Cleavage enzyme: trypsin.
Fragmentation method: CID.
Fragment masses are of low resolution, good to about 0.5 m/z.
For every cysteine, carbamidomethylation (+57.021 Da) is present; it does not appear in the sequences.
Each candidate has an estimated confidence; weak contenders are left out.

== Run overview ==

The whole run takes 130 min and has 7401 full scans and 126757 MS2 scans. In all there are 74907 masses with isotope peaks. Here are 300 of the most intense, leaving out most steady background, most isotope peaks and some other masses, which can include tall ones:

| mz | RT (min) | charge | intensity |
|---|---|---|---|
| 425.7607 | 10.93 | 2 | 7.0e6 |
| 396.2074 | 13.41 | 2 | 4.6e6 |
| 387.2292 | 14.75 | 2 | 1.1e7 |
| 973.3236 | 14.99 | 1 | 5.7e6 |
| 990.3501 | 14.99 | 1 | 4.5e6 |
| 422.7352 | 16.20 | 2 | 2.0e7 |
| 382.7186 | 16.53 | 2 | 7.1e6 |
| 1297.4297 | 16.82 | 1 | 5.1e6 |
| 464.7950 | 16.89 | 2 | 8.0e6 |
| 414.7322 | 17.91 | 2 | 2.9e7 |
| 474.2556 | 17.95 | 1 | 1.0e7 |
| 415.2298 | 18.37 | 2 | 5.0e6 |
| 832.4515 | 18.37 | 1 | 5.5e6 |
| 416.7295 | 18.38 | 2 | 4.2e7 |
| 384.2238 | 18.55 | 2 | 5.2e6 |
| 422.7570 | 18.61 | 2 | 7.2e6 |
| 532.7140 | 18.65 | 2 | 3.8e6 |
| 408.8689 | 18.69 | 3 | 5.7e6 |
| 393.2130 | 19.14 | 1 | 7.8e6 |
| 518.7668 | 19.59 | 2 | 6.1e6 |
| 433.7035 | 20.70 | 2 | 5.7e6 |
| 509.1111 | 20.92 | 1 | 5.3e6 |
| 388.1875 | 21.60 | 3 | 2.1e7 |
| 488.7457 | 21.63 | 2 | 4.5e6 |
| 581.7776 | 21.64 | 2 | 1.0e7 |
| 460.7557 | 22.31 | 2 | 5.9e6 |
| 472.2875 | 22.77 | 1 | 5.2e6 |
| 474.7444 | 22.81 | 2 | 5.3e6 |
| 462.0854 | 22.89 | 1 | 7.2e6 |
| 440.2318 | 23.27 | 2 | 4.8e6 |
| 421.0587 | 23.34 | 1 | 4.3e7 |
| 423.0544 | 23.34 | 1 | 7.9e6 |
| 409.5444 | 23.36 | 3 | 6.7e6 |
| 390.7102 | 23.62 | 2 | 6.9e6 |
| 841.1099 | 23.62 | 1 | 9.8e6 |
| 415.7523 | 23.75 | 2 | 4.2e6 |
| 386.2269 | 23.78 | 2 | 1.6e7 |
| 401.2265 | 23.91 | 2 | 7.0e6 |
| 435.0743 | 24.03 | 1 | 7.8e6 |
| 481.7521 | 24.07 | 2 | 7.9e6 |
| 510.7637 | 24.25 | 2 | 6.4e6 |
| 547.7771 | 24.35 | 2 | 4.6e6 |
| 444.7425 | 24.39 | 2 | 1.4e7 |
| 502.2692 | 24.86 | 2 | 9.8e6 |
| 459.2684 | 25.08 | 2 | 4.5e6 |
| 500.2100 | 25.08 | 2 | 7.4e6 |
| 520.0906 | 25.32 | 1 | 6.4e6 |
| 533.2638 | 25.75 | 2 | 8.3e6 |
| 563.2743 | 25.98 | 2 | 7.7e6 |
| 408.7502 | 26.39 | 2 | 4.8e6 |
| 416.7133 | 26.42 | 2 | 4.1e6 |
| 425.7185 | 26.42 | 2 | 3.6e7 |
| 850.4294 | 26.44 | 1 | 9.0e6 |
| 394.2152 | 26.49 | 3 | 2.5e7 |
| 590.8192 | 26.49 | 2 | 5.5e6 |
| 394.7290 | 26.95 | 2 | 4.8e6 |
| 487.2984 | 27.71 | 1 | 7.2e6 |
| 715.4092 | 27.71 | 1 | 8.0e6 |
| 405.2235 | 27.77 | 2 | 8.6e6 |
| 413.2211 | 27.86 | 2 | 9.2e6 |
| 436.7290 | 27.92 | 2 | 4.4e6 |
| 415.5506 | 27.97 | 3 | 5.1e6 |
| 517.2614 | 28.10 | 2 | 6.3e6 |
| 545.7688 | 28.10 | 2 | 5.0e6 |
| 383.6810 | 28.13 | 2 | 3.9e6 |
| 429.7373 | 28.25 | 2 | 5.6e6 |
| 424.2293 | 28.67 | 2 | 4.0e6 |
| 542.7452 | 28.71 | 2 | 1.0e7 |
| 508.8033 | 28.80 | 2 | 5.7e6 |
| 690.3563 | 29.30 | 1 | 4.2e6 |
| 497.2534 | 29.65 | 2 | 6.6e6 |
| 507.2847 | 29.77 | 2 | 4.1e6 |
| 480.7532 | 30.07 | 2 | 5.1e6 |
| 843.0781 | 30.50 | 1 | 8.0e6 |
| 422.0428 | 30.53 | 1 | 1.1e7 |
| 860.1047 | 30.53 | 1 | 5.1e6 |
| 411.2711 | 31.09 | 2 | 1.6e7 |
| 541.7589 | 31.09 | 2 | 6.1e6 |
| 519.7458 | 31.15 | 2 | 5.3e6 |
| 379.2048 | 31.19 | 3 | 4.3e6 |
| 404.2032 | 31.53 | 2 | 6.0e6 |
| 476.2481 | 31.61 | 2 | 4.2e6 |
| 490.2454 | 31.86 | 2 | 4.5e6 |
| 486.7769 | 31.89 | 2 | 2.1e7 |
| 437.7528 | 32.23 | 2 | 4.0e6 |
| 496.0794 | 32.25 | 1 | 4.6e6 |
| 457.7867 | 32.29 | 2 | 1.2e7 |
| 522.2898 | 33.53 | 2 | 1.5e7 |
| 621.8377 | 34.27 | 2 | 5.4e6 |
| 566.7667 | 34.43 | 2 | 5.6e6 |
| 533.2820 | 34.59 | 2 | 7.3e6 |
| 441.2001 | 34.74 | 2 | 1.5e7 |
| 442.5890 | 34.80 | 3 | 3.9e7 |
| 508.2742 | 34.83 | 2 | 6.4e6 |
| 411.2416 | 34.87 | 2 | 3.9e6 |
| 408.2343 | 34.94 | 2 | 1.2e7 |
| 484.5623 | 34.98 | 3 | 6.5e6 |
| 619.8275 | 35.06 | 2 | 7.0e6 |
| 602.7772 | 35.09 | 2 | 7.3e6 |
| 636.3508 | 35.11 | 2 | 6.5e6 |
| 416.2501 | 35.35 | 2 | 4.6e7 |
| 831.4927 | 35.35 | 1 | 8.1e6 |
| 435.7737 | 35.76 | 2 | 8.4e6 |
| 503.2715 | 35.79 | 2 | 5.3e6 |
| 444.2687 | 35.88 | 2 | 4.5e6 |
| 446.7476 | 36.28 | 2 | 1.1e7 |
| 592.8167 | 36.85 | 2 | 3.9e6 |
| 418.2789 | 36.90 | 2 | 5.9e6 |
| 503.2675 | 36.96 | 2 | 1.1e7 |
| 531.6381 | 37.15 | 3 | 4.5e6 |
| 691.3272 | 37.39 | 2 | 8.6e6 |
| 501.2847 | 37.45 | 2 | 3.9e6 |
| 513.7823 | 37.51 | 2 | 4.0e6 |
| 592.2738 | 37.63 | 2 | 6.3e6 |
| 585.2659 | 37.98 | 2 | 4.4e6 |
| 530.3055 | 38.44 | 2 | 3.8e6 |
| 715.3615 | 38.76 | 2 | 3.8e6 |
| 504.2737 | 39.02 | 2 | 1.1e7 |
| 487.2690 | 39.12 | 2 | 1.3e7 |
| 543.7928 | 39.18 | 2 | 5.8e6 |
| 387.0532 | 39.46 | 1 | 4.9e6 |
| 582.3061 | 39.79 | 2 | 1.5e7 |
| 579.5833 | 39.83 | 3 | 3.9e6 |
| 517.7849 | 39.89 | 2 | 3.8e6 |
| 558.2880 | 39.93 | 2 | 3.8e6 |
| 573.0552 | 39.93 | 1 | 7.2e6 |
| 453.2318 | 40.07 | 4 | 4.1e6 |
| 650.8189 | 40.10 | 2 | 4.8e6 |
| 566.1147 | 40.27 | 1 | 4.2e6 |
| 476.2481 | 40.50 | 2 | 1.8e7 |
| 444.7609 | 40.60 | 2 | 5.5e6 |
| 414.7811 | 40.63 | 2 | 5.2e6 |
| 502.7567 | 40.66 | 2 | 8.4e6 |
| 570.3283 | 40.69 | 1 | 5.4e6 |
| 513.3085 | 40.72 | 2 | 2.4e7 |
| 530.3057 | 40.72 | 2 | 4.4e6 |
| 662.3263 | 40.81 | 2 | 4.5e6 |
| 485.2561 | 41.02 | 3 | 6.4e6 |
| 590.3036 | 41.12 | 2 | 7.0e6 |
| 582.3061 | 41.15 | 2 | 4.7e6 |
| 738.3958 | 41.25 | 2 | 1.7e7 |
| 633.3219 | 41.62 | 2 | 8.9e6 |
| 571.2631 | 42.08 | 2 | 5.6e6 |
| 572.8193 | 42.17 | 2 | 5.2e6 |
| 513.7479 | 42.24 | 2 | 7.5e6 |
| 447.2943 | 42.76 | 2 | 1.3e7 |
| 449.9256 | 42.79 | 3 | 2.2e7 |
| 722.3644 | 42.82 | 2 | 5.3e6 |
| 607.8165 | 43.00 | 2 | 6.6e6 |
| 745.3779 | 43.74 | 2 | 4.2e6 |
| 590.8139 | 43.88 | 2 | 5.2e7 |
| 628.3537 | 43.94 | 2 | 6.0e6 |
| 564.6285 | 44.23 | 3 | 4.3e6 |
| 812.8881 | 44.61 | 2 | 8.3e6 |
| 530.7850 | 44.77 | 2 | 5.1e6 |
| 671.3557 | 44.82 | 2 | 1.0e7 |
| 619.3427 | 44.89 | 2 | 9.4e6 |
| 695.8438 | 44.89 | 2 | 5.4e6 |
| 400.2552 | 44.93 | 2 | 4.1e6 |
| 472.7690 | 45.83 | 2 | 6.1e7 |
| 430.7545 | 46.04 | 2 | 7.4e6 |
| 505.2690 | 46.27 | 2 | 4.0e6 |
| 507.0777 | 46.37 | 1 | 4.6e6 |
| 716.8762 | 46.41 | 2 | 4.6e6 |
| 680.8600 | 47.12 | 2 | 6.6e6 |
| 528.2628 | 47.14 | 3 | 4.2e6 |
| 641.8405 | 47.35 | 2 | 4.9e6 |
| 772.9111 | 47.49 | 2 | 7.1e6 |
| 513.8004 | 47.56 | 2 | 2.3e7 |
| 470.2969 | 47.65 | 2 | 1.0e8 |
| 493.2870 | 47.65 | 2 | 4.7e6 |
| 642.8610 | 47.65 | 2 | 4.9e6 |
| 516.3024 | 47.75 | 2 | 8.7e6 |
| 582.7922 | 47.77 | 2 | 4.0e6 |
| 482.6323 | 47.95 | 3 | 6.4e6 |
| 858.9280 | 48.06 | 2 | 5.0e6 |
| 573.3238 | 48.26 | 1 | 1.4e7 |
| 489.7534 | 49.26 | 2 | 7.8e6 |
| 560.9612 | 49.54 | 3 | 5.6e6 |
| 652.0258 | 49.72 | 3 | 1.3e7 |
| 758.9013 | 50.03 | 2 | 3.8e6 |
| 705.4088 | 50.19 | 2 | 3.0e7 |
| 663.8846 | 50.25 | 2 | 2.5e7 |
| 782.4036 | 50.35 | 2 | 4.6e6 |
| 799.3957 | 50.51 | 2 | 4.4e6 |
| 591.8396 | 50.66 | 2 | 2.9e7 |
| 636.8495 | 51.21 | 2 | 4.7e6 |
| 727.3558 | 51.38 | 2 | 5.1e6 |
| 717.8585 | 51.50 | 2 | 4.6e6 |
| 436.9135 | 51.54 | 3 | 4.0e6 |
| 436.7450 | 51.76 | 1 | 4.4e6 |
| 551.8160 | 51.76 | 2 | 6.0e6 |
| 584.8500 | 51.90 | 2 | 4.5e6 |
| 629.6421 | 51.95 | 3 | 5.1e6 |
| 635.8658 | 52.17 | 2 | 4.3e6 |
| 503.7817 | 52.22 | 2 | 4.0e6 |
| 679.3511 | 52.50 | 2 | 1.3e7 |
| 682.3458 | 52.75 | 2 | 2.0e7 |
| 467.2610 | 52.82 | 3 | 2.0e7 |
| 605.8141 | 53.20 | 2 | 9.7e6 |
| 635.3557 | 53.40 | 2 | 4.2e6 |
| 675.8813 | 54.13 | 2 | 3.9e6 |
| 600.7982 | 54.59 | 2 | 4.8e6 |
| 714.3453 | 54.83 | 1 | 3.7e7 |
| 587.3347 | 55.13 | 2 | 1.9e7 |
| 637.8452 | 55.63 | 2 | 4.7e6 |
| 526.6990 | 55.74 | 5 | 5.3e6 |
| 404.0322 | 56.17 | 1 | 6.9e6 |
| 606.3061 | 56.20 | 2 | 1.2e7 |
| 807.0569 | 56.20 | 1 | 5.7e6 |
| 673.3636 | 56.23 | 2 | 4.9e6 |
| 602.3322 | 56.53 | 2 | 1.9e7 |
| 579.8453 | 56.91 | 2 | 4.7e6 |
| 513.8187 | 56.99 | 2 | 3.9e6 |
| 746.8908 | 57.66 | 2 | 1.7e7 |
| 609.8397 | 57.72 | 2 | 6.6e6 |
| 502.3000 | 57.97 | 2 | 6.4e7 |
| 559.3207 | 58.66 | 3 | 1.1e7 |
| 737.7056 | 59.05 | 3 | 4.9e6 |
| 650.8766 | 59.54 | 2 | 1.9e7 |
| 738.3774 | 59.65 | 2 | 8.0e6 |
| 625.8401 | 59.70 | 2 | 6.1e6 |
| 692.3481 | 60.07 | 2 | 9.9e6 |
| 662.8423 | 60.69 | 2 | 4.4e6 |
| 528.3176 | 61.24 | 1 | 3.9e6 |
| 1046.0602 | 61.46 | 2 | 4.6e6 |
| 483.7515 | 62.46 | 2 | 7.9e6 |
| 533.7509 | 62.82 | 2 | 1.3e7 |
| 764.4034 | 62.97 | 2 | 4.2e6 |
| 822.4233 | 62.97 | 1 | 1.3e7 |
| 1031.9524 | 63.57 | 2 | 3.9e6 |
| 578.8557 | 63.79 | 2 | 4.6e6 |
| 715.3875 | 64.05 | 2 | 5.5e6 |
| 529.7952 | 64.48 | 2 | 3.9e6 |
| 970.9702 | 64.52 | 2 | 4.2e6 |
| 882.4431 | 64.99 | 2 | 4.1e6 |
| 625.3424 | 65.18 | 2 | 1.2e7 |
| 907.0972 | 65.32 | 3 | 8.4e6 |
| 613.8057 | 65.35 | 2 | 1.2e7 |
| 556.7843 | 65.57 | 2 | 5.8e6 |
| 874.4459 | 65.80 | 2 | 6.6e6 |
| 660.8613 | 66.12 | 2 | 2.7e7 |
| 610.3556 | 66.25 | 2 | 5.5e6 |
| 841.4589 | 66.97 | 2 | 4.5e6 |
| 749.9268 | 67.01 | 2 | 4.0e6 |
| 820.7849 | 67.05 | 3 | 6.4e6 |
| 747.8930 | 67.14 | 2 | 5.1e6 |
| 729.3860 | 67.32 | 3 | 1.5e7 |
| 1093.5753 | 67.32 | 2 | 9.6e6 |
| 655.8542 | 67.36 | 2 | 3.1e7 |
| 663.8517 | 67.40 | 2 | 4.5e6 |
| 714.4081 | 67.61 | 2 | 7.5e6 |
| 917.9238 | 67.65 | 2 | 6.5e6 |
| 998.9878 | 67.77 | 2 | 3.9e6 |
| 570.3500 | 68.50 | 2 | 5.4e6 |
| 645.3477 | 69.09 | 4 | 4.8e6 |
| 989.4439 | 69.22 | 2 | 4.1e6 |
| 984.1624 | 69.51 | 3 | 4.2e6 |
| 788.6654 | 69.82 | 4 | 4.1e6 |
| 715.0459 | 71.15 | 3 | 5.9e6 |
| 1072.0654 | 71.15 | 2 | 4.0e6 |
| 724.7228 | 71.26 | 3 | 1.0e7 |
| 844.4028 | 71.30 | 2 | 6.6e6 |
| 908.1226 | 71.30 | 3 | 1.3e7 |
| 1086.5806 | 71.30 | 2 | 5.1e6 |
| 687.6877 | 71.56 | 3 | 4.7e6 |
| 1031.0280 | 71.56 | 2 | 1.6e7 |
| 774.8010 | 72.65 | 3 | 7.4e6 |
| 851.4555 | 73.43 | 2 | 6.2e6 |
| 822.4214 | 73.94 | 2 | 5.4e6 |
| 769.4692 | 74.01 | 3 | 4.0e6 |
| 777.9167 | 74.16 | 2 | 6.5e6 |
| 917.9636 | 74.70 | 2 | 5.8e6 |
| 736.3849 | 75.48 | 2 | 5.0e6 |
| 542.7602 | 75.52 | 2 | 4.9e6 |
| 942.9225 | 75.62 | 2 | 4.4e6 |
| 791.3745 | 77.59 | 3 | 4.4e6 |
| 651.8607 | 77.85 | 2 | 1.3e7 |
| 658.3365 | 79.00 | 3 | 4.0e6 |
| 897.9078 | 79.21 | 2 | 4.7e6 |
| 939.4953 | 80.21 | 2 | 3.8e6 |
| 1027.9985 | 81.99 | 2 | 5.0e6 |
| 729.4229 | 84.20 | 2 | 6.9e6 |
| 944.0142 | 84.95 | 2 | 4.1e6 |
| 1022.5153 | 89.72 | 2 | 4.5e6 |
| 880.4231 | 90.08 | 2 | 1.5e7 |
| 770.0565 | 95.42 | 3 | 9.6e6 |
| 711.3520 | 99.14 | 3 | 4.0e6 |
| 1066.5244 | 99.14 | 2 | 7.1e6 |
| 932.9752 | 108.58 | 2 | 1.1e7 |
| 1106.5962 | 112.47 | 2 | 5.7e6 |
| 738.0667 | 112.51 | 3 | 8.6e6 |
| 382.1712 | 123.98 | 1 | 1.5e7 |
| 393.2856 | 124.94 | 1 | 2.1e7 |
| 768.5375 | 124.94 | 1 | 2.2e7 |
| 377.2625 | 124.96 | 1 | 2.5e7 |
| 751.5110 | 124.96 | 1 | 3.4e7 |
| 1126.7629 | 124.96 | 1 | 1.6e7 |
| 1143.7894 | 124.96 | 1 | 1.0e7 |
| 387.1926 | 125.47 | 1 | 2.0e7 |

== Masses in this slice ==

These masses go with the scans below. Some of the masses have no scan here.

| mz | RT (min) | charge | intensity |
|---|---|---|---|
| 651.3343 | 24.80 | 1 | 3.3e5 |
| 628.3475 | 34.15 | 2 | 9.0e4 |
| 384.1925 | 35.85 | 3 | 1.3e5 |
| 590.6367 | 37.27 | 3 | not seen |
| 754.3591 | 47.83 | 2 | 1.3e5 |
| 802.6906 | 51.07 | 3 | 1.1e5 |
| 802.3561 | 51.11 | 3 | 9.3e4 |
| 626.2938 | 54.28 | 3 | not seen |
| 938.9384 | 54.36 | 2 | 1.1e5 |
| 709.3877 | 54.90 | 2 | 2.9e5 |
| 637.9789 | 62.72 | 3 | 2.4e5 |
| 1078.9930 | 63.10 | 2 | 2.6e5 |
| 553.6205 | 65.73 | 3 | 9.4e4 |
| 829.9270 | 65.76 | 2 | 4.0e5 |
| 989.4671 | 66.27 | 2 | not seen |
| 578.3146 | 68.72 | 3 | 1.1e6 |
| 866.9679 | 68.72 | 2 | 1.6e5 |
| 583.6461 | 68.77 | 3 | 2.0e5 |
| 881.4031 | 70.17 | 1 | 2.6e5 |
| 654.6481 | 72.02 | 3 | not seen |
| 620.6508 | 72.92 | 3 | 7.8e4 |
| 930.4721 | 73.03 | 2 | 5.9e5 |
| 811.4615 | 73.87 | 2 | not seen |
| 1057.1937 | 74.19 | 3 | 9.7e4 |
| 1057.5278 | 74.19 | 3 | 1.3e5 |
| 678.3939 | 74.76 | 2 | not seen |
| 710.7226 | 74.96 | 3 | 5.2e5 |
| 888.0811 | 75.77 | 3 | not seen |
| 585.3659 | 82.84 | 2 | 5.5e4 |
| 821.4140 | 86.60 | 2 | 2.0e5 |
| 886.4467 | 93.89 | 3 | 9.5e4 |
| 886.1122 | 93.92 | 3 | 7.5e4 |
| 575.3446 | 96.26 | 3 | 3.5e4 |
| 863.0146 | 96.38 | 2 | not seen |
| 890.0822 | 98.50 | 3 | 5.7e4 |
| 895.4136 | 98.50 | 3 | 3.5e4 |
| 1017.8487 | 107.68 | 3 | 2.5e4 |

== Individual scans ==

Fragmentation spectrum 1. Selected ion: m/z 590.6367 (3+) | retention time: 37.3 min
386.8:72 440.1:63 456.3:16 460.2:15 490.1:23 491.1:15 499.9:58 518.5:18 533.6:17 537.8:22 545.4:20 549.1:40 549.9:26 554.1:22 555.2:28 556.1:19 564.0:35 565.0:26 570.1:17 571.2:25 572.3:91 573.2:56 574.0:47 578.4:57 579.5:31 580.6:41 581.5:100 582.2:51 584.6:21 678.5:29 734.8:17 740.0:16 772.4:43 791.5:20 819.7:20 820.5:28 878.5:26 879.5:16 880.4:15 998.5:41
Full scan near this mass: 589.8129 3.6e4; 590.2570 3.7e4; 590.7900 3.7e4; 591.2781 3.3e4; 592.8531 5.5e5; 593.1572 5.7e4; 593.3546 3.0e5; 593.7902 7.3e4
Assigned peaks:
  460.2 y4
  772.4 y7 +PSQ
  386.8 y7++
  734.8 y13++
  490.1 y13+++
  791.5 y14++ +N
  819.7 y15++ +G
  572.3 b5
  998.5 b9
  499.9 b9++
  571.2 y5-NH3
  555.2 b5-NH3
  740.0 b14-H2O++
Proposed sequence: MGNIRPITDPSQGEVR
Match confidence: 90%
Could also be: nothing close

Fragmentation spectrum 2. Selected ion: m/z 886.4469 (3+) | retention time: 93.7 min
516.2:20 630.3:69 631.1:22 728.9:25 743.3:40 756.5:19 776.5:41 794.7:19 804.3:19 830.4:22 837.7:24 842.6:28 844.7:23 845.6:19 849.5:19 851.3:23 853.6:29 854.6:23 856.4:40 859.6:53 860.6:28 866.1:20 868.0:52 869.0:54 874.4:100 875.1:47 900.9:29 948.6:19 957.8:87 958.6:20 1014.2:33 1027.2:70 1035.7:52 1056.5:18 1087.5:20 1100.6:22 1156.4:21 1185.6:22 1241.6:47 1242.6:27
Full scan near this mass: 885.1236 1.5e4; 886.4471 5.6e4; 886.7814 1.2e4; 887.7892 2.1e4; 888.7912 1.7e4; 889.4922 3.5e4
Assigned peaks:
  516.2 y4
  630.3 y5 +N
  743.3 y6 +I
  856.4 y7 +L
  1087.5 y9 +CA
  1035.7 y19++
  1056.5 b10
  728.9 b14++
  900.9 b17++ +LCA
  957.8 b18++ +L
  1014.2 b19++ +I
  1241.6 b23++
  776.5 b15-H2O++
  948.6 b18-H2O++
Proposed sequence: QSLEEPASDVGLETLCALINNNLR isolated at M+1
Match confidence: 90%
Could also be: nothing close

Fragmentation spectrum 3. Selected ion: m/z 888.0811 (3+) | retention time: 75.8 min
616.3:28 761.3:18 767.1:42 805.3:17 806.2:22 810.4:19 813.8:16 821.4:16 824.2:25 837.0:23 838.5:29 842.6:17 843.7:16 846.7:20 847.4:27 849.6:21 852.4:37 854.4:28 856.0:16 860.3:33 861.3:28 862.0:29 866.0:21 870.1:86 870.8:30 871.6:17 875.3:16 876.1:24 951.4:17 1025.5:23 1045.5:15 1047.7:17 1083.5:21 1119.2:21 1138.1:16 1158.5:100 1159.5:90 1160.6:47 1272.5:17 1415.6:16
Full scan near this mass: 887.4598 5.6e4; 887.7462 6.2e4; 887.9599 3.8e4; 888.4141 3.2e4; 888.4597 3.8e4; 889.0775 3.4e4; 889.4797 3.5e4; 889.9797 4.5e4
Assigned peaks:
  761.3 y7
  860.3 y8 +V
  866.0 y16++
  837.0 b15++
  951.4 b17++ +EV
  1138.1 b21++
Proposed sequence: SSLLNDWDLQEIGSNEVSEGTDPR isolated at M+1
Match confidence: 60%
Could also be: nothing close

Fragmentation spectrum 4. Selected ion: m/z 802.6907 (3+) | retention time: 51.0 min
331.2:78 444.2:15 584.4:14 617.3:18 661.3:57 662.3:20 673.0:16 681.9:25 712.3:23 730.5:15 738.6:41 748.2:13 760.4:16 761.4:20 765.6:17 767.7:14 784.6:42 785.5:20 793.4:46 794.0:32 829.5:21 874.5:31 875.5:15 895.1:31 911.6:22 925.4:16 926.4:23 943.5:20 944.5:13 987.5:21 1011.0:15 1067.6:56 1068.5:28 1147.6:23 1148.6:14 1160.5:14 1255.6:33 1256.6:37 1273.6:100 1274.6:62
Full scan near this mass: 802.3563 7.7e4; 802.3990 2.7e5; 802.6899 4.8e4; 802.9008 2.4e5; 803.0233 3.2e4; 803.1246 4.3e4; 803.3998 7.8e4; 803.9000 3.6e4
Assigned peaks:
  584.4 y5
  1273.6 y10
  765.6 y12++ +QQ
  829.5 y13++ +Q
  895.1 y14++ +M
  617.3 b5
  748.2 b6 +M
  911.6 b14++
  1011.0 b16++ +AQ
  1067.6 b17++ +I
  1274.6 y10 isotope
Proposed sequence: NDCQVMQQQCCQQLAQIPR isolated at M+1
Match confidence: 90%
Could also be: nothing close

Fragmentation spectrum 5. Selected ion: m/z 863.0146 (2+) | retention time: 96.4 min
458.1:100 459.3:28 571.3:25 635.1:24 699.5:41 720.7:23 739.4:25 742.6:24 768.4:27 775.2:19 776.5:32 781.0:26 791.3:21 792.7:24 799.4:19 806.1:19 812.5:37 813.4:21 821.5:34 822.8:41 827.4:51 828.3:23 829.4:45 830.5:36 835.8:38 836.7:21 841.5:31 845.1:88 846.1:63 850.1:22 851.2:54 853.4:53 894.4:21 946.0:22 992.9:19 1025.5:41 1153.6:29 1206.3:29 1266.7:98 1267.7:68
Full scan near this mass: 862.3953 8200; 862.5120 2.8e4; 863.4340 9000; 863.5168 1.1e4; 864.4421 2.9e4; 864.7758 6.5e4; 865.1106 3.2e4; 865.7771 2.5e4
Assigned peaks:
  458.1 y4
  571.3 y5 +I
  699.5 y7 +GA
  812.5 y8 +I
  827.4 y16++
  799.4 b8
  1025.5 b10 +LI
  1153.6 b12 +GA
  1266.7 b13 +I
  894.4 b9-H2O
  853.4 p-H2O++
  459.3 y4 isotope
  813.4 y8 isotope
  1267.7 b13 isotope
Proposed sequence: AIVDSIVTLIGAIPDVK isolated at M+1
Match confidence: 90%
Could also be: nothing close

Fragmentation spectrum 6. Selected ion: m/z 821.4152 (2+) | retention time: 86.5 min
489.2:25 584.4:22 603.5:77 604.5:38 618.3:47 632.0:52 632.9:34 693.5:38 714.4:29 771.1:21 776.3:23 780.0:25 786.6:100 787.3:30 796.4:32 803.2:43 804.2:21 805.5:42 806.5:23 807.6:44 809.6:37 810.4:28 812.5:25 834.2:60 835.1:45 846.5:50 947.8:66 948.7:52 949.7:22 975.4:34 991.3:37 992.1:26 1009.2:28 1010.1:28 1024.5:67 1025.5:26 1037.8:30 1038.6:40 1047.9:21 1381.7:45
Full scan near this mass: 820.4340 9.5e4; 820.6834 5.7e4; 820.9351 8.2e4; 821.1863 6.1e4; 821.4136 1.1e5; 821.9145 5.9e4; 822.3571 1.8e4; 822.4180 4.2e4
Assigned peaks:
  489.2 y4
  618.3 y5 +E
  846.5 y7 +EV
  975.4 y8 +E
  796.4 b7
  1024.5 b9 +EV
  1381.7 b12 +EEV
  812.5 p-H2O++
  1025.5 b9 isotope
Proposed sequence: (pyro)-QLLTDLEEVEEVNK
Match confidence: 90%
Could also be: nothing close

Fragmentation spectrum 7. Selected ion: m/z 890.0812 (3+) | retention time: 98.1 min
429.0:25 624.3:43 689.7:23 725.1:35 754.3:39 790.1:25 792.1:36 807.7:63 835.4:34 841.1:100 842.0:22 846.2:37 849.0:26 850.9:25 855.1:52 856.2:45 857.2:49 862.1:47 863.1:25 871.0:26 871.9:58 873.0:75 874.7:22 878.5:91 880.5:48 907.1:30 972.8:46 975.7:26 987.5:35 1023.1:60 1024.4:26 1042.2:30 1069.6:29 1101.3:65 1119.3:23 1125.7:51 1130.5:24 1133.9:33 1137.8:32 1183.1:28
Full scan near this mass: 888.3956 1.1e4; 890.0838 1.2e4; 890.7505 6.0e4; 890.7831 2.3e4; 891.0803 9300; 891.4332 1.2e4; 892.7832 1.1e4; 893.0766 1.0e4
Assigned peaks:
  624.3 y6
  725.1 y7 +T
  429.0 y8++ +M
  987.5 y9 +M
  792.1 b15++
  907.1 b17++ +VM
  972.8 b18++ +M
  1023.1 b19++ +T
  1101.3 b21++ +GV
  1069.6 y10-NH3
  689.7 b13-H2O++
  754.3 b14-H2O++
Proposed sequence: VPDFVEGMVYSATEGVMMTGVYASK
Match confidence: 60%
Could also be: nothing close

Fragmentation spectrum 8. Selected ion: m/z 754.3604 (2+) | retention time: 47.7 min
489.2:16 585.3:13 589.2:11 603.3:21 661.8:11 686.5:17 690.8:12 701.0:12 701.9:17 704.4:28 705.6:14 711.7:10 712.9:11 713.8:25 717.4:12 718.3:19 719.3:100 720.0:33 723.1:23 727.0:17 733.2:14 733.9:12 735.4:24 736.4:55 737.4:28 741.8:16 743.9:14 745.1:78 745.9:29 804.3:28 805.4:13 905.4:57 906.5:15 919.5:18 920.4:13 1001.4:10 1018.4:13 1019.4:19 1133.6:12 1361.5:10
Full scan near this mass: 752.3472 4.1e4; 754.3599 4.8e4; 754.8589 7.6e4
Assigned peaks:
  489.2 y4
  717.4 y6 +EV
  804.3 y7 +S
  905.4 y8 +T
  1018.4 y9 +I
  1133.6 y10 +D
  603.3 b6
  704.4 b7 +T
  1019.4 b10 +SEV
  1361.5 b13 +NDI
  585.3 b6-H2O
  1001.4 b10-H2O
  745.1 p-H2O++
  705.6 b7 isotope
  805.4 y7 isotope
  906.5 y8 isotope
Proposed sequence: GSETDITSEVNDIK
Match confidence: 99%
Could also be: nothing close

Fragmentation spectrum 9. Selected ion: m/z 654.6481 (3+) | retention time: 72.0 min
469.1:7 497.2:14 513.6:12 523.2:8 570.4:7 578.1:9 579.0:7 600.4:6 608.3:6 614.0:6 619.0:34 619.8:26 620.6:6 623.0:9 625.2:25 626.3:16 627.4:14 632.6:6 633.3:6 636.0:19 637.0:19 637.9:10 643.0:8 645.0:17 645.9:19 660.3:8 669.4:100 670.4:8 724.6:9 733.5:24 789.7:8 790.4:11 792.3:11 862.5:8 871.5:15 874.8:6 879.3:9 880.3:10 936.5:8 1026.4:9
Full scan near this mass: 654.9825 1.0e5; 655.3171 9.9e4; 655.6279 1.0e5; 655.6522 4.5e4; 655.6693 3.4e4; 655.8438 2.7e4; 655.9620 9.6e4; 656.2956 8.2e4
Assigned peaks:
  578.1 y5
  792.3 y7 +DV
  879.3 y8 +S
  1026.4 y9 +F
  513.6 y9++
  570.4 y10++ +I
  669.4 y12++ +PT
  733.5 y13++ +Q
  790.4 y14++ +I
  871.5 y15++ +Y
  497.2 b4
  625.2 b5 +Q
  936.5 b8 +PTI
  862.5 y15-H2O++
  608.3 b5-NH3
Proposed sequence: GYYIQPTIFSDVQDGMK
Match confidence: 99%
Could also be: nothing close

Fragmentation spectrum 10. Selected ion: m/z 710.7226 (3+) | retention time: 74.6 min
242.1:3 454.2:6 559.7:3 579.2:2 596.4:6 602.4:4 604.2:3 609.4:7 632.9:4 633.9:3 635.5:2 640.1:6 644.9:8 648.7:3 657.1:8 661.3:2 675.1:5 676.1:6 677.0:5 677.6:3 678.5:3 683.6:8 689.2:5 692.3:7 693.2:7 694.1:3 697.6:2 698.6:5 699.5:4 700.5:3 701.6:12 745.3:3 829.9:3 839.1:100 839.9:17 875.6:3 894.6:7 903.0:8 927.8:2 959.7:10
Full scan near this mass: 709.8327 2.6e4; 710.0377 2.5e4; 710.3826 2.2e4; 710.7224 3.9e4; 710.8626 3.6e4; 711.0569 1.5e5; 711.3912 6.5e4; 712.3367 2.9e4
Assigned peaks:
  632.9 y12++
  839.1 y16++
  903.0 y17++ +Q
  959.7 y18++ +L
Proposed sequence: VLLQPDSIPALEDALATAHR
Match confidence: 90%
Could also be: nothing close

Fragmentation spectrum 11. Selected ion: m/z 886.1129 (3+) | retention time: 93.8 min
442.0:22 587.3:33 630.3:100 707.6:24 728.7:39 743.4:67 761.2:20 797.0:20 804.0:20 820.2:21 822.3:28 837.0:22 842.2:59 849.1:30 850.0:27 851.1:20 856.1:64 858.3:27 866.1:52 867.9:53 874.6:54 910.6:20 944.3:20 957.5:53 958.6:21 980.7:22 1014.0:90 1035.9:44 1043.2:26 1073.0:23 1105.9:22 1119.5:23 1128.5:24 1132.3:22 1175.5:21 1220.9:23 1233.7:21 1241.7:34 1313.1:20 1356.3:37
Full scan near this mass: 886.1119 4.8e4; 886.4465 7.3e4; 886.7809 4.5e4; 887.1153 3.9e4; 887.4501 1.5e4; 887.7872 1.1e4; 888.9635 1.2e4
Assigned peaks:
  630.3 y5
  743.4 y6 +I
  1035.9 y19++
  1220.9 y22++ +LEE
  587.3 b5
  842.2 b8 +PAS
  728.7 b14++
  1014.0 b19++
  1128.5 b21++ +NN
  1241.7 b23++ +NL
  910.6 y8-NH3
  957.5 b18++ or b9
Proposed sequence: QSLEEPASDVGLETLCALINNNLR
Match confidence: 90%
Could also be: nothing close

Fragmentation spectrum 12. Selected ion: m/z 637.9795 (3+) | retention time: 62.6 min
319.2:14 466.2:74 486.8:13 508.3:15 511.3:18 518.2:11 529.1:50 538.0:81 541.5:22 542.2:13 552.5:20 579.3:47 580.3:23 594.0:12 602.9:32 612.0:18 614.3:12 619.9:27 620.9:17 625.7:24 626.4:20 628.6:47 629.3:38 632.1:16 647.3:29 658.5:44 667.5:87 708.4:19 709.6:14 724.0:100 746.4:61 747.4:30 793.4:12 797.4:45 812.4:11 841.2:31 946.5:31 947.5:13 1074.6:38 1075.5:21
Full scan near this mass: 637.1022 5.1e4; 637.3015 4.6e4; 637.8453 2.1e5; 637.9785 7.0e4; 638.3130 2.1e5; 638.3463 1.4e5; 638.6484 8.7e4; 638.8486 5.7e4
Assigned peaks:
  319.2 y3 +SGR
  466.2 y4 +F
  579.3 y5 +I
  708.4 y6 +E
  486.8 y8++ +YT
  793.4 b8
  552.5 b10++ +FY
  602.9 b11++ +T
  667.5 b12++ +E
  724.0 b13++ +I
  797.4 b14++ +F
  841.2 b15++ +S
  594.0 b11-H2O++
  658.5 b12-H2O++
  632.1 p-H2O+++
  580.3 y5 isotope
Proposed sequence: VGEVAHEAFYTEIFSGR
Match confidence: 99%
Could also be: nothing close

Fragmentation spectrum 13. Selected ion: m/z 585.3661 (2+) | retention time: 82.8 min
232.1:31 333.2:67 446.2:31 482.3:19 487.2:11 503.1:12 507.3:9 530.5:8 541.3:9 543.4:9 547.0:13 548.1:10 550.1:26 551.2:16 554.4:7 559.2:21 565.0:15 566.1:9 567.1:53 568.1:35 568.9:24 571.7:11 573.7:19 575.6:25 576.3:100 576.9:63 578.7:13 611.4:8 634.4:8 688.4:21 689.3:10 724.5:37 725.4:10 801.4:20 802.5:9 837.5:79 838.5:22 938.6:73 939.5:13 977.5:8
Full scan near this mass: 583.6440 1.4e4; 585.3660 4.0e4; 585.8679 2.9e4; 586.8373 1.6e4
Assigned peaks:
  232.1 y2 +GR
  333.2 y3 +T
  446.2 y4 +L
  688.4 y6 +EL
  801.4 y7 +L
  507.3 y9++ +VL
  482.3 b5
  611.4 b6 +E
  724.5 b7 +L
  837.5 b8 +L
  938.6 b9 +T
  541.3 y5-H2O
  977.5 b10-H2O
  576.3 p-H2O++
  689.3 y6 isotope
  725.4 b7 isotope
  802.5 y7 isotope
  838.5 b8 isotope
  939.5 b9 isotope
Proposed sequence: GVVLLELLTGR
Match confidence: 95%
Could also be: nothing close

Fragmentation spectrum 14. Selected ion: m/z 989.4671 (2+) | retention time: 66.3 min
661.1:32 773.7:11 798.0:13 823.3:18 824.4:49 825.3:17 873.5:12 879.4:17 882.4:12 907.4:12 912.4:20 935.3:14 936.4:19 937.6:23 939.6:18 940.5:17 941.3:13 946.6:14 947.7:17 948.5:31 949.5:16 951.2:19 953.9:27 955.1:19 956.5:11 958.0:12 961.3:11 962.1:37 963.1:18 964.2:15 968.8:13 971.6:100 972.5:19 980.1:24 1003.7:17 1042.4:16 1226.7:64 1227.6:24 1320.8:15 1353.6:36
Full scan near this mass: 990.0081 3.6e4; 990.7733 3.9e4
Relative to scan 9, this peptide measures about 16.00 Da heavier. Shared peaks include that scan's b8. Shifted by that mass, divided by the ion's charge: that scan's y9 to 1042.4, y14++ to 798.0, y15++ to 879.4.
Assigned peaks:
  1042.4 y9
  1353.6 y12 +PTI
  798.0 y14++ +IQ
  879.4 y15++ +Y
  961.3 y16++ +Y
  823.3 b7
  936.4 b8 +I
Proposed sequence: GYYIQPTIFSDVQDGM(ox)K
Match confidence: 90%
Could also be: nothing close

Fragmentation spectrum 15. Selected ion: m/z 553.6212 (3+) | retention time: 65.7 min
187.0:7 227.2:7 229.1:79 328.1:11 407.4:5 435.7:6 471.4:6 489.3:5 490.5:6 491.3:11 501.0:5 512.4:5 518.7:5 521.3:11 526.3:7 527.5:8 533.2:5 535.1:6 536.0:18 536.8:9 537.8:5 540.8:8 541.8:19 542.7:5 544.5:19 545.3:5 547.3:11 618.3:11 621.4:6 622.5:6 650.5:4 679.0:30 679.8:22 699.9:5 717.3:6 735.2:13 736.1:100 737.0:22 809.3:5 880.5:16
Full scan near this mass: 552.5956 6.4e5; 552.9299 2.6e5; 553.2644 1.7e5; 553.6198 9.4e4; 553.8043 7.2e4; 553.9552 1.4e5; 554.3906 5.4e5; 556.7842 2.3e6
Assigned peaks:
  489.3 y4
  618.3 y5 +E
  717.3 y6 +V
  407.4 b7++
  521.3 b9++ +EV
  650.5 b11++ +EE
  699.9 b12++ +V
  471.4 y4-H2O
  536.0 y9-H2O++
  512.4 b9-H2O++
Proposed sequence: QLLTDLEEVEEVNK
Match confidence: 90%
Could also be: nothing close

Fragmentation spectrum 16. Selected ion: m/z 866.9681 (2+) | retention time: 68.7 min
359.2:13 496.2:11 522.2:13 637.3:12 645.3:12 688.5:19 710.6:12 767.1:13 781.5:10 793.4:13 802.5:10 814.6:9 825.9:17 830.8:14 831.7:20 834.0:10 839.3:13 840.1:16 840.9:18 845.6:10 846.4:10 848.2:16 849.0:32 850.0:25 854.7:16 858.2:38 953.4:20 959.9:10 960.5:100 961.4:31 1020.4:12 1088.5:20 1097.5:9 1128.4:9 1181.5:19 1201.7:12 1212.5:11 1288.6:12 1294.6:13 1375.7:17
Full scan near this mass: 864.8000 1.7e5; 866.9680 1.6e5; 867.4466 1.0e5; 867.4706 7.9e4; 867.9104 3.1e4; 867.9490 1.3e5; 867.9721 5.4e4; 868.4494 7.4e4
Assigned peaks:
  960.5 y8
  1088.5 y9 +K
  1201.7 y10 +L
  1288.6 y11 +S
  710.6 y12++ +M
  767.1 y13++ +L
  802.5 y14++ +A
  645.3 b6
  846.4 y7-NH3
  858.2 p-H2O++
  961.4 y8 isotope
Proposed sequence: EALMSLKPELFEGLR
Match confidence: 99%
Could also be: nothing close

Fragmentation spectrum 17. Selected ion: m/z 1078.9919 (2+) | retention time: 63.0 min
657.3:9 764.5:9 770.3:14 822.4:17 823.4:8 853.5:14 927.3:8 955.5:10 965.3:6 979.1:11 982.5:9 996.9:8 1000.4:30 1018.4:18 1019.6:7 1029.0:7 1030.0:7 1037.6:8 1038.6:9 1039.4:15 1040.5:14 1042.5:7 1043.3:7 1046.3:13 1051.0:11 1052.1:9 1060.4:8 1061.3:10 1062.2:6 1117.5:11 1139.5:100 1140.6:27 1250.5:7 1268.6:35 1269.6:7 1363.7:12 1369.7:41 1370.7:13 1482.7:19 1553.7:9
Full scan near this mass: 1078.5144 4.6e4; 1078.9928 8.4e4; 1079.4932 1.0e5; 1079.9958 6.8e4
Assigned peaks:
  764.5 y8
  927.3 y9 +Y
  1042.5 y10 +D
  1139.5 y11 +P
  1268.6 y12 +E
  1369.7 y13 +T
  1482.7 y14 +L
  1553.7 y15 +A
  979.1 y18++ +GCW
  1029.0 y19++ +V
  1018.4 b9
  1250.5 y12-H2O
  657.3 b6-H2O
  770.3 b7-H2O
  1000.4 b9-H2O
  1019.6 b9 isotope
  1140.6 y11 isotope
  1269.6 y12 isotope
  1370.7 y13 isotope
Proposed sequence: TVGCWALTEPDYGSDASSLK
Match confidence: 99%
Could also be: nothing close

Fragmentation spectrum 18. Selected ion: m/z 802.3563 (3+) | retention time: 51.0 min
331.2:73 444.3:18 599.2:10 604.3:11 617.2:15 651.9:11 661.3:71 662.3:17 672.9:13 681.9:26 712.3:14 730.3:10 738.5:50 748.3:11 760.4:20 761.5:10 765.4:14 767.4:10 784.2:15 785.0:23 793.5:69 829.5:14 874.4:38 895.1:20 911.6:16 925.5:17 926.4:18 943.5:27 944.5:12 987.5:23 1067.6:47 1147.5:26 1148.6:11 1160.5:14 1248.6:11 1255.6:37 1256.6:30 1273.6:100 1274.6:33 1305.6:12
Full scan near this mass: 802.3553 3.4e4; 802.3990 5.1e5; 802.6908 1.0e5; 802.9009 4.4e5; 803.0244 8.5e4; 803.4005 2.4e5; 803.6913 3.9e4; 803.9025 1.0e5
Assigned peaks:
  1273.6 y10
  765.4 y12++ +QQ
  829.5 y13++ +Q
  895.1 y14++ +M
  617.2 b5
  748.3 b6 +M
  911.6 b14++
  1067.6 b17++ +AQI
  599.2 b5-H2O
  730.3 b6-H2O
  987.5 b8-NH3
  1274.6 y10 isotope
Proposed sequence: NDCQVMQQQCCQQLAQIPR
Match confidence: 90%
Could also be: nothing close

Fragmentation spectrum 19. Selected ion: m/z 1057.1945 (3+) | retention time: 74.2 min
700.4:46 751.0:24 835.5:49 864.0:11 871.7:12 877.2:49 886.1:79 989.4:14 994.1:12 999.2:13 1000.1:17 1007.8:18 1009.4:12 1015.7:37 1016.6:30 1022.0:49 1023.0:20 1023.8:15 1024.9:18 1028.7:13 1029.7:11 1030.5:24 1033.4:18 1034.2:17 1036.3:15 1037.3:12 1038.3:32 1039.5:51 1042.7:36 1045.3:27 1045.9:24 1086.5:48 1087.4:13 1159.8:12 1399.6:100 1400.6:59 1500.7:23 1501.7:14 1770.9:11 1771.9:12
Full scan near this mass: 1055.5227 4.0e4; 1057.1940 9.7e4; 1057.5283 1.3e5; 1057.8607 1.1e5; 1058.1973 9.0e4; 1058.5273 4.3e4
Assigned peaks:
  989.4 y9
  1086.5 y10 +P
  1399.6 y13 +PSE
  700.4 y13++
  1500.7 y14 +T
  751.0 y14++
  994.1 y18++
  1009.4 b9
  835.5 b15++
  1770.9 b16 +T
  886.1 b16++
  1042.7 b19++ +PSE
  1028.7 y19-H2O++
  1087.4 y10 isotope
  1400.6 y13 isotope
  1501.7 y14 isotope
  1771.9 b16 isotope
Proposed sequence: QHAFPILSDSSPLYLTPSEPAALTAEEER
Match confidence: 90%
Could also be: nothing close

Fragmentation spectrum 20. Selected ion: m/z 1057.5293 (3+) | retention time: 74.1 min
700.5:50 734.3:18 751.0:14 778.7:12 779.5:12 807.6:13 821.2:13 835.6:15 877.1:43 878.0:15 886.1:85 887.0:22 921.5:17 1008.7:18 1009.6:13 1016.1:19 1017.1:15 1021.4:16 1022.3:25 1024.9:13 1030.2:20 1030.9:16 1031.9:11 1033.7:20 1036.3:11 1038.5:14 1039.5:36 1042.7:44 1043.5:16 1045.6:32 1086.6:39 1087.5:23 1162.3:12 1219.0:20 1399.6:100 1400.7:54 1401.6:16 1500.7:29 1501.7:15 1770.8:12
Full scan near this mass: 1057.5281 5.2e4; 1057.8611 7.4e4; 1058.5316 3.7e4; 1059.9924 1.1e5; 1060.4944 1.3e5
Assigned peaks:
  734.3 y6
  1086.6 y10
  1399.6 y13 +PSE
  700.5 y13++
  1500.7 y14 +T
  751.0 y14++
  778.7 b14++
  835.6 b15++ +L
  1770.8 b16 +T
  886.1 b16++
  1042.7 b19++ +PSE
  1162.3 b22++ +PAA
  1219.0 b23++ +L
  877.1 b16-H2O++
  1033.7 b19-H2O++
  807.6 y15++ or b7
  1087.5 y10 isotope
  1400.7 y13 isotope
  1501.7 y14 isotope
Proposed sequence: QHAFPILSDSSPLYLTPSEPAALTAEEER isolated at M+1
Match confidence: 90%
Could also be: nothing close

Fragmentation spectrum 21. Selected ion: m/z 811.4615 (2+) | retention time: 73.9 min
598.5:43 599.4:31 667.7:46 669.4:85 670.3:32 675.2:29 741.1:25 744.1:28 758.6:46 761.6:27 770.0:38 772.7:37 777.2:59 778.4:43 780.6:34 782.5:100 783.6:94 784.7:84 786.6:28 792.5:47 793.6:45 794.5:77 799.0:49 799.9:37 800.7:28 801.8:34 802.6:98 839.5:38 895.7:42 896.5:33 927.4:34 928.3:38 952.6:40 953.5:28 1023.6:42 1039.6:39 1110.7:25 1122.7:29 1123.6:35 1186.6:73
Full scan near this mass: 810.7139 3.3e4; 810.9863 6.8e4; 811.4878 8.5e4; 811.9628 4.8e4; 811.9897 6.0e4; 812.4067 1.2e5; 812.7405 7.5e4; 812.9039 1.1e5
Assigned peaks:
  1039.6 y10
  1110.7 y11 +A
  895.7 b9
  1023.6 b11 +AG
  802.6 p-H2O++
Proposed sequence: EPITAALAQAGLLEPK
Match confidence: 85%
Could also be: nothing close

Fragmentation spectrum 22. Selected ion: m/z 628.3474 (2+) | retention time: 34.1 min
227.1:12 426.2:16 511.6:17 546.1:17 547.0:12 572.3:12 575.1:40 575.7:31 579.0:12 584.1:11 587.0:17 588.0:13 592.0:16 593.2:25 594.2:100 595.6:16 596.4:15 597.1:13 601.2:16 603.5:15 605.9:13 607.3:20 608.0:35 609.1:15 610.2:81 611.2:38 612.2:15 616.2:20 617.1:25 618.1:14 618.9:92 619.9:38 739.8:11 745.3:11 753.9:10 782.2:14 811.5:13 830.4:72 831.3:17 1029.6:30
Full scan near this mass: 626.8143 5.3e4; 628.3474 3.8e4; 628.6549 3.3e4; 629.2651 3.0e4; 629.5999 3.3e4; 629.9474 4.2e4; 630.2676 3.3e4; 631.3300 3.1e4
Assigned peaks:
  830.4 y8
  1029.6 y10 +AQ
  227.1 b2 +LI
  426.2 b4 +AQ
  610.2 b6 +PS
  593.2 b6-NH3
  618.9 p-H2O++
  611.2 b6 isotope
  831.3 y8 isotope
Proposed sequence: LIAQPSTDSPVK
Match confidence: 90%
Could also be: nothing close

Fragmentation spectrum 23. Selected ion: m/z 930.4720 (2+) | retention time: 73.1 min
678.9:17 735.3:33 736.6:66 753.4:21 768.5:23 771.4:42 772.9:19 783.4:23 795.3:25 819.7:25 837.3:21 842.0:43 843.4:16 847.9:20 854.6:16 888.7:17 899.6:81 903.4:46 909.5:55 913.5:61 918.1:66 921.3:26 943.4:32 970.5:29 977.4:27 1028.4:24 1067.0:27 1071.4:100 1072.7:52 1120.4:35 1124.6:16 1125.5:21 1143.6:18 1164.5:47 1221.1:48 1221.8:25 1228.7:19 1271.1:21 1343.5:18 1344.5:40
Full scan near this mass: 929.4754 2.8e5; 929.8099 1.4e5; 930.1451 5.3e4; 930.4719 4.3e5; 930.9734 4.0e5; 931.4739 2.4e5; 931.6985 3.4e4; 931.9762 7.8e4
Assigned peaks:
  736.6 y6
  899.6 y7 +Y
  970.5 y8 +A
  1071.4 y9 +T
  1344.5 y12 +SSV
  772.9 y14++ +SL
  1124.6 b11
  771.4 b8-H2O
  921.3 p-H2O++
Proposed sequence: TLTSLSSVTAYGFDLER
Match confidence: 90%
Could also be: nothing close

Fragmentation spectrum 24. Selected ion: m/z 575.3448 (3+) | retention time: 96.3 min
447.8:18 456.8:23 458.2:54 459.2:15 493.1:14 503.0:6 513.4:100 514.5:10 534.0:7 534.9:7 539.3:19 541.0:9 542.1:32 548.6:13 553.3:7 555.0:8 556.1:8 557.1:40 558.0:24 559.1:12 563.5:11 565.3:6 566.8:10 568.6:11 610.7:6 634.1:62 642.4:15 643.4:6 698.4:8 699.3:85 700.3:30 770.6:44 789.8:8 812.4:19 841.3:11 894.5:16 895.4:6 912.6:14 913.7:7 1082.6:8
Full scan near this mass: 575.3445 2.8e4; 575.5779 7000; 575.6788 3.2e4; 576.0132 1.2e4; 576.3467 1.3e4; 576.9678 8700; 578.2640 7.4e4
Assigned peaks:
  458.2 y4
  642.4 y6 +AI
  699.3 y7 +G
  812.4 y8 +I
  563.5 y11++ +VTL
  770.6 y15++
  698.4 b7
  912.6 b9 +TL
  456.8 b9++
  513.4 b10++ +I
  1082.6 b11 +G
  542.1 b11++
  634.1 b13++ +AI
  789.8 b16++ +PDV
  553.3 y5-H2O
  894.5 b9-H2O
  447.8 b9-H2O++
  459.2 y4 isotope
  643.4 y6 isotope
  700.3 y7 isotope
  895.4 b9-H2O isotope
  913.7 b9 isotope
Proposed sequence: AIVDSIVTLIGAIPDVK
Match confidence: 90%
Could also be: nothing close

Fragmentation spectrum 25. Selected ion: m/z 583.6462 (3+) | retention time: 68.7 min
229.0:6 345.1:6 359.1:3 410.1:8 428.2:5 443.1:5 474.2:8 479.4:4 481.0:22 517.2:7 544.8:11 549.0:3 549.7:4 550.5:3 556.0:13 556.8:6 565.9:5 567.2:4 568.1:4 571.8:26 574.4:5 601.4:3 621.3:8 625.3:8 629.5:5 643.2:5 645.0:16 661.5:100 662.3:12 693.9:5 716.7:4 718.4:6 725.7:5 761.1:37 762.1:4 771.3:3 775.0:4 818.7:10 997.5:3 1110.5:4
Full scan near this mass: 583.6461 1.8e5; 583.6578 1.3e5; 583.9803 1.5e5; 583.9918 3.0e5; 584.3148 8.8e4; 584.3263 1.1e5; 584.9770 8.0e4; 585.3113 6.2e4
Relative to scan 16, this peptide measures about 16.00 Da heavier. Shifted by that mass, divided by the ion's charge: scan 16's b6 to 661.5, y12++ to 718.4, y13++ to 775.0.
Assigned peaks:
  345.1 y3 +GLR
  474.2 y4 +E
  621.3 y5 +F
  481.0 y8++ +PEL
  544.8 y9++ +K
  601.4 y10++ +L
  645.0 y11++ +S
  718.4 y12++ +M(ox)
  775.0 y13++ +L
  661.5 b6
  443.1 b4-H2O
  643.2 b6-H2O
  771.3 b7-H2O
  997.5 b9-H2O
  1110.5 b10-H2O
  556.0 b10-H2O++
  662.3 b6 isotope
Proposed sequence: EALM(ox)SLKPELFEGLR
Match confidence: 99%
Could also be: nothing close

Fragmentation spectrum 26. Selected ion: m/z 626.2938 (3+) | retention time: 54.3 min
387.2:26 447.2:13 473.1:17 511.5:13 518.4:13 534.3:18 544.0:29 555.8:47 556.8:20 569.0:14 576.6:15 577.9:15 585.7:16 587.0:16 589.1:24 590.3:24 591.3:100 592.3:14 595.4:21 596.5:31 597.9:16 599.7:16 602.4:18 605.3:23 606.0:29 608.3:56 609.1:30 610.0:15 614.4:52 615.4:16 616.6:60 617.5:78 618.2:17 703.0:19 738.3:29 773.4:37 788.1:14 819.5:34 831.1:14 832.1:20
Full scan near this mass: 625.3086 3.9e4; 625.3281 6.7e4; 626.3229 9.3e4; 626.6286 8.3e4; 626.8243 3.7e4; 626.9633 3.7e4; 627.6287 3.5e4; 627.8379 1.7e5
Assigned peaks:
  447.2 y5
  534.3 y6 +S
  605.3 y7 +A
  773.4 y9 +PA
  616.6 y14++
  703.0 y16++ +TA
  738.3 y17++ +A
  788.1 y18++ +V
  473.1 b4
Proposed sequence: (ac)-MEVATATEASAPAASGGASR
Match confidence: 90%
Could also be: nothing close

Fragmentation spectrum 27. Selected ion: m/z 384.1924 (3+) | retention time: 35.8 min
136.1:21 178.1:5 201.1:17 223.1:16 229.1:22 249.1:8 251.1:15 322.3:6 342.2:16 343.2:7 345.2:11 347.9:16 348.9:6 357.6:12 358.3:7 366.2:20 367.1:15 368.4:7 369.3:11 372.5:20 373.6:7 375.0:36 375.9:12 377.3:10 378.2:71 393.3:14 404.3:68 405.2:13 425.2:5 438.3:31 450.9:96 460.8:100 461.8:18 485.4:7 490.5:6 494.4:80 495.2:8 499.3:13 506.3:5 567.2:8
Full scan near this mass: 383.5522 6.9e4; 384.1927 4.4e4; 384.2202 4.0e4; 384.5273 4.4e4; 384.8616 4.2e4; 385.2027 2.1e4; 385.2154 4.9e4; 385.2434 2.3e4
Assigned peaks:
  425.2 y3 +HLR
  322.3 y5++ +AF
  357.6 y6++ +A
  393.3 y7++ +A
  450.9 y8++ +D
  494.4 y9++ +S
  251.1 b2 +YS
  366.2 b3 +D
  485.4 y9-H2O++
  223.1 a2
  378.2 p-H2O+++
  136.1 immonium Y
Proposed sequence: YSDAAAFHLR
Match confidence: 99%
Could also be: nothing close

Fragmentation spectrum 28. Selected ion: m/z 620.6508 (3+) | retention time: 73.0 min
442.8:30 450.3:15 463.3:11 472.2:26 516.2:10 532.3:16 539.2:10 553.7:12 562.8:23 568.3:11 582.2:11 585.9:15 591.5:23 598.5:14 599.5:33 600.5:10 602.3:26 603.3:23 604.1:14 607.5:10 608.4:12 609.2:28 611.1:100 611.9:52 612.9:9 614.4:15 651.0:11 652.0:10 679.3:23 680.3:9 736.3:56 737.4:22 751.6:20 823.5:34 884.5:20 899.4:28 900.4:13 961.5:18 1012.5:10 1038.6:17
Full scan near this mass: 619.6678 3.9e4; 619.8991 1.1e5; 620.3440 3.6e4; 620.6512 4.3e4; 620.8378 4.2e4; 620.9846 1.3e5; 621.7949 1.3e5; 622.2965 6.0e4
Assigned peaks:
  532.3 y4
  679.3 y5 +F
  736.3 y6 +G
  899.4 y7 +Y
  450.3 y7++
  585.9 y10++ +VTA
  823.5 y15++
  516.2 b5
  961.5 b10
  562.8 b11++ +Y
  591.5 b12++ +G
  472.2 b10-H2O++
  553.7 b11-H2O++
  680.3 y5 isotope
  737.4 y6 isotope
  900.4 y7 isotope
Proposed sequence: TLTSLSSVTAYGFDLER
Match confidence: 99%
Could also be: nothing close

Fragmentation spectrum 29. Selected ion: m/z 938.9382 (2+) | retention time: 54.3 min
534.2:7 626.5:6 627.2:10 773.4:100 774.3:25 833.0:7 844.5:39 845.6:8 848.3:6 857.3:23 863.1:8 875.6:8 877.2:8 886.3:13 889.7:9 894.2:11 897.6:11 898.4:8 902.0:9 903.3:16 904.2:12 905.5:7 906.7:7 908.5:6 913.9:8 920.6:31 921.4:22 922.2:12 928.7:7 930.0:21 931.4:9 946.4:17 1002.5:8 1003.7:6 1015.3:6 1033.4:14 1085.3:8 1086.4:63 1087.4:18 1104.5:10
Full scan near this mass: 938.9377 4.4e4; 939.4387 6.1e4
Assigned peaks:
  534.2 y6
  773.4 y9 +PAA
  844.5 y10 +A
  931.4 y11 +S
  1002.5 y12 +A
  946.4 b9
  1033.4 b10 +S
  1104.5 b11 +A
  627.2 b6-H2O
  1015.3 b10-H2O
  1086.4 b11-H2O
  930.0 p-H2O++
  774.3 y9 isotope
  845.6 y10 isotope
  1003.7 y12 isotope
  1087.4 b11-H2O isotope
Proposed sequence: (ac)-MEVATATEASAPAASGGASR
Match confidence: 90%
Could also be: nothing close

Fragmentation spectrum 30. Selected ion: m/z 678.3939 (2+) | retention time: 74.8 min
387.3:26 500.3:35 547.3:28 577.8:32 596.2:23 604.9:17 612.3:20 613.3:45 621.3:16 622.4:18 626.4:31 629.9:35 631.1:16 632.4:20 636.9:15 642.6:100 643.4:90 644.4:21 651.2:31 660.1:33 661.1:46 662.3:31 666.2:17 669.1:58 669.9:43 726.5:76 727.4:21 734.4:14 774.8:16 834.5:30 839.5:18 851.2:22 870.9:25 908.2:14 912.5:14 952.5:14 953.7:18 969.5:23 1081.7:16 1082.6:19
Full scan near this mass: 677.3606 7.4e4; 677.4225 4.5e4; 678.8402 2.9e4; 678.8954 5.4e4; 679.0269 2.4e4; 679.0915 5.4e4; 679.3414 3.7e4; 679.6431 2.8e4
Assigned peaks:
  387.3 y3 +LVR
  500.3 y4 +L
  613.3 y5 +L
  726.5 y6 +L
  839.5 y7 +I
  953.7 y8 +N
  1081.7 y9 +Q
  969.5 b8
  1082.6 b9 +L
  612.3 b5-H2O
  952.5 b8-NH3
  669.1 p-H2O++
  727.4 y6 isotope
Proposed sequence: CNQNILLLLVR
Match confidence: 99%
Could also be: nothing close

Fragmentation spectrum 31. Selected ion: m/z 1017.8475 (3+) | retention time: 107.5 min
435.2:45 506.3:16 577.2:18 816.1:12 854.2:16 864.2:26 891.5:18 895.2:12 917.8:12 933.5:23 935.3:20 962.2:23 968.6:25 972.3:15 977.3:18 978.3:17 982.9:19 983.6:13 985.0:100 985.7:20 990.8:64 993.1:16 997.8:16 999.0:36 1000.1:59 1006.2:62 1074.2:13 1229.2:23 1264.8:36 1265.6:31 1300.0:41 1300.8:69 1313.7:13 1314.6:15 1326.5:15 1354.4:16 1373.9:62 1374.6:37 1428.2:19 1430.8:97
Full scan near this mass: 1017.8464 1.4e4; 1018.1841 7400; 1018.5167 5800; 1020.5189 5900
Assigned peaks: none made
Proposed sequence: unassigned

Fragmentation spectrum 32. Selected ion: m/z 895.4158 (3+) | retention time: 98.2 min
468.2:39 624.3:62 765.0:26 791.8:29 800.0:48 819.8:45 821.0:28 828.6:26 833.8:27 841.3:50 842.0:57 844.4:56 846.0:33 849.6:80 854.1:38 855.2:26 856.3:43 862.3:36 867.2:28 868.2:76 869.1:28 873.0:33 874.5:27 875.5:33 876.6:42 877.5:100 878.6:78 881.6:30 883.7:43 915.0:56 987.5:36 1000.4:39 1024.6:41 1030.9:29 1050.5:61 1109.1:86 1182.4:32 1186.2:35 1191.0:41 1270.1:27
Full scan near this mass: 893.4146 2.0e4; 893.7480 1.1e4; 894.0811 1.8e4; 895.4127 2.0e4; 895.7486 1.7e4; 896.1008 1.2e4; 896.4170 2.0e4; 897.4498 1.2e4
Assigned peaks:
  468.2 y4
  624.3 y6 +GV
  856.3 y8 +MT
  987.5 y9 +M
  800.0 b15++
  849.6 b16++ +V
  915.0 b17++ +M
  1030.9 b19++ +MT
  1109.1 b21++ +GV
  1191.0 b22++ +Y
  1050.5 b20-H2O++
Proposed sequence: VPDFVEGM(ox)VYSATEGVMMTGVYASK
Match confidence: 55%
Could also be: VPDFVEGMVYSATEGVM(ox)MTGVYASK, 5%

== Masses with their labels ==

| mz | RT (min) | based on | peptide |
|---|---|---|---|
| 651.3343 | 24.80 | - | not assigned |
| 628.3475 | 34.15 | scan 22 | LIAQPSTDSPVK |
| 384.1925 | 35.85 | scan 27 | YSDAAAFHLR |
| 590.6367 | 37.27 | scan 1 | MGNIRPITDPSQGEVR |
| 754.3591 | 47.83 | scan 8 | GSETDITSEVNDIK |
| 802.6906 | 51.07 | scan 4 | NDCQVMQQQCCQQLAQIPR isolated at M+1 |
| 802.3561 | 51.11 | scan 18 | NDCQVMQQQCCQQLAQIPR |
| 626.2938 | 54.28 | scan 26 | (ac)-MEVATATEASAPAASGGASR |
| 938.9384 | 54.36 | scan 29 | (ac)-MEVATATEASAPAASGGASR |
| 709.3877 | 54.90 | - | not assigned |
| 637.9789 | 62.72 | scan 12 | VGEVAHEAFYTEIFSGR |
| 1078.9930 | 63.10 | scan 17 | TVGCWALTEPDYGSDASSLK |
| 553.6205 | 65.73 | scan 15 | QLLTDLEEVEEVNK |
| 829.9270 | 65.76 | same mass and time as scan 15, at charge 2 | QLLTDLEEVEEVNK |
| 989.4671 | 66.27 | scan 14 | GYYIQPTIFSDVQDGM(ox)K |
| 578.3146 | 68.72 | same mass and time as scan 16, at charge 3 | EALMSLKPELFEGLR |
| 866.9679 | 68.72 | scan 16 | EALMSLKPELFEGLR |
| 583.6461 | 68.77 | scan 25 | EALM(ox)SLKPELFEGLR |
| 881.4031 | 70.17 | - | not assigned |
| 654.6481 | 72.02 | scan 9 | GYYIQPTIFSDVQDGMK |
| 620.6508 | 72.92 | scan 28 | TLTSLSSVTAYGFDLER |
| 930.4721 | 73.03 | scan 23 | TLTSLSSVTAYGFDLER |
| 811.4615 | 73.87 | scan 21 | EPITAALAQAGLLEPK |
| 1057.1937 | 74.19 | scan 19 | QHAFPILSDSSPLYLTPSEPAALTAEEER |
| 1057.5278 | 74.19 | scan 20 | QHAFPILSDSSPLYLTPSEPAALTAEEER isolated at M+1 |
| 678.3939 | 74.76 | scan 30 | CNQNILLLLVR |
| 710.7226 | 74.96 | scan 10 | VLLQPDSIPALEDALATAHR |
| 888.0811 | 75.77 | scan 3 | SSLLNDWDLQEIGSNEVSEGTDPR isolated at M+1 (uncertain) |
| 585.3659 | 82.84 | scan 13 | GVVLLELLTGR |
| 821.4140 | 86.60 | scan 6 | (pyro)-QLLTDLEEVEEVNK |
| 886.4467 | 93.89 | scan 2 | QSLEEPASDVGLETLCALINNNLR isolated at M+1 |
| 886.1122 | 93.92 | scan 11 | QSLEEPASDVGLETLCALINNNLR |
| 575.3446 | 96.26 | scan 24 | AIVDSIVTLIGAIPDVK |
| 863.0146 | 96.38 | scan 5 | AIVDSIVTLIGAIPDVK isolated at M+1 |
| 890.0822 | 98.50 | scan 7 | VPDFVEGMVYSATEGVMMTGVYASK (uncertain) |
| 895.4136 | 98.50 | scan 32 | VPDFVEGM(ox)VYSATEGVMMTGVYASK (uncertain) |
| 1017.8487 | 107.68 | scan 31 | not assigned |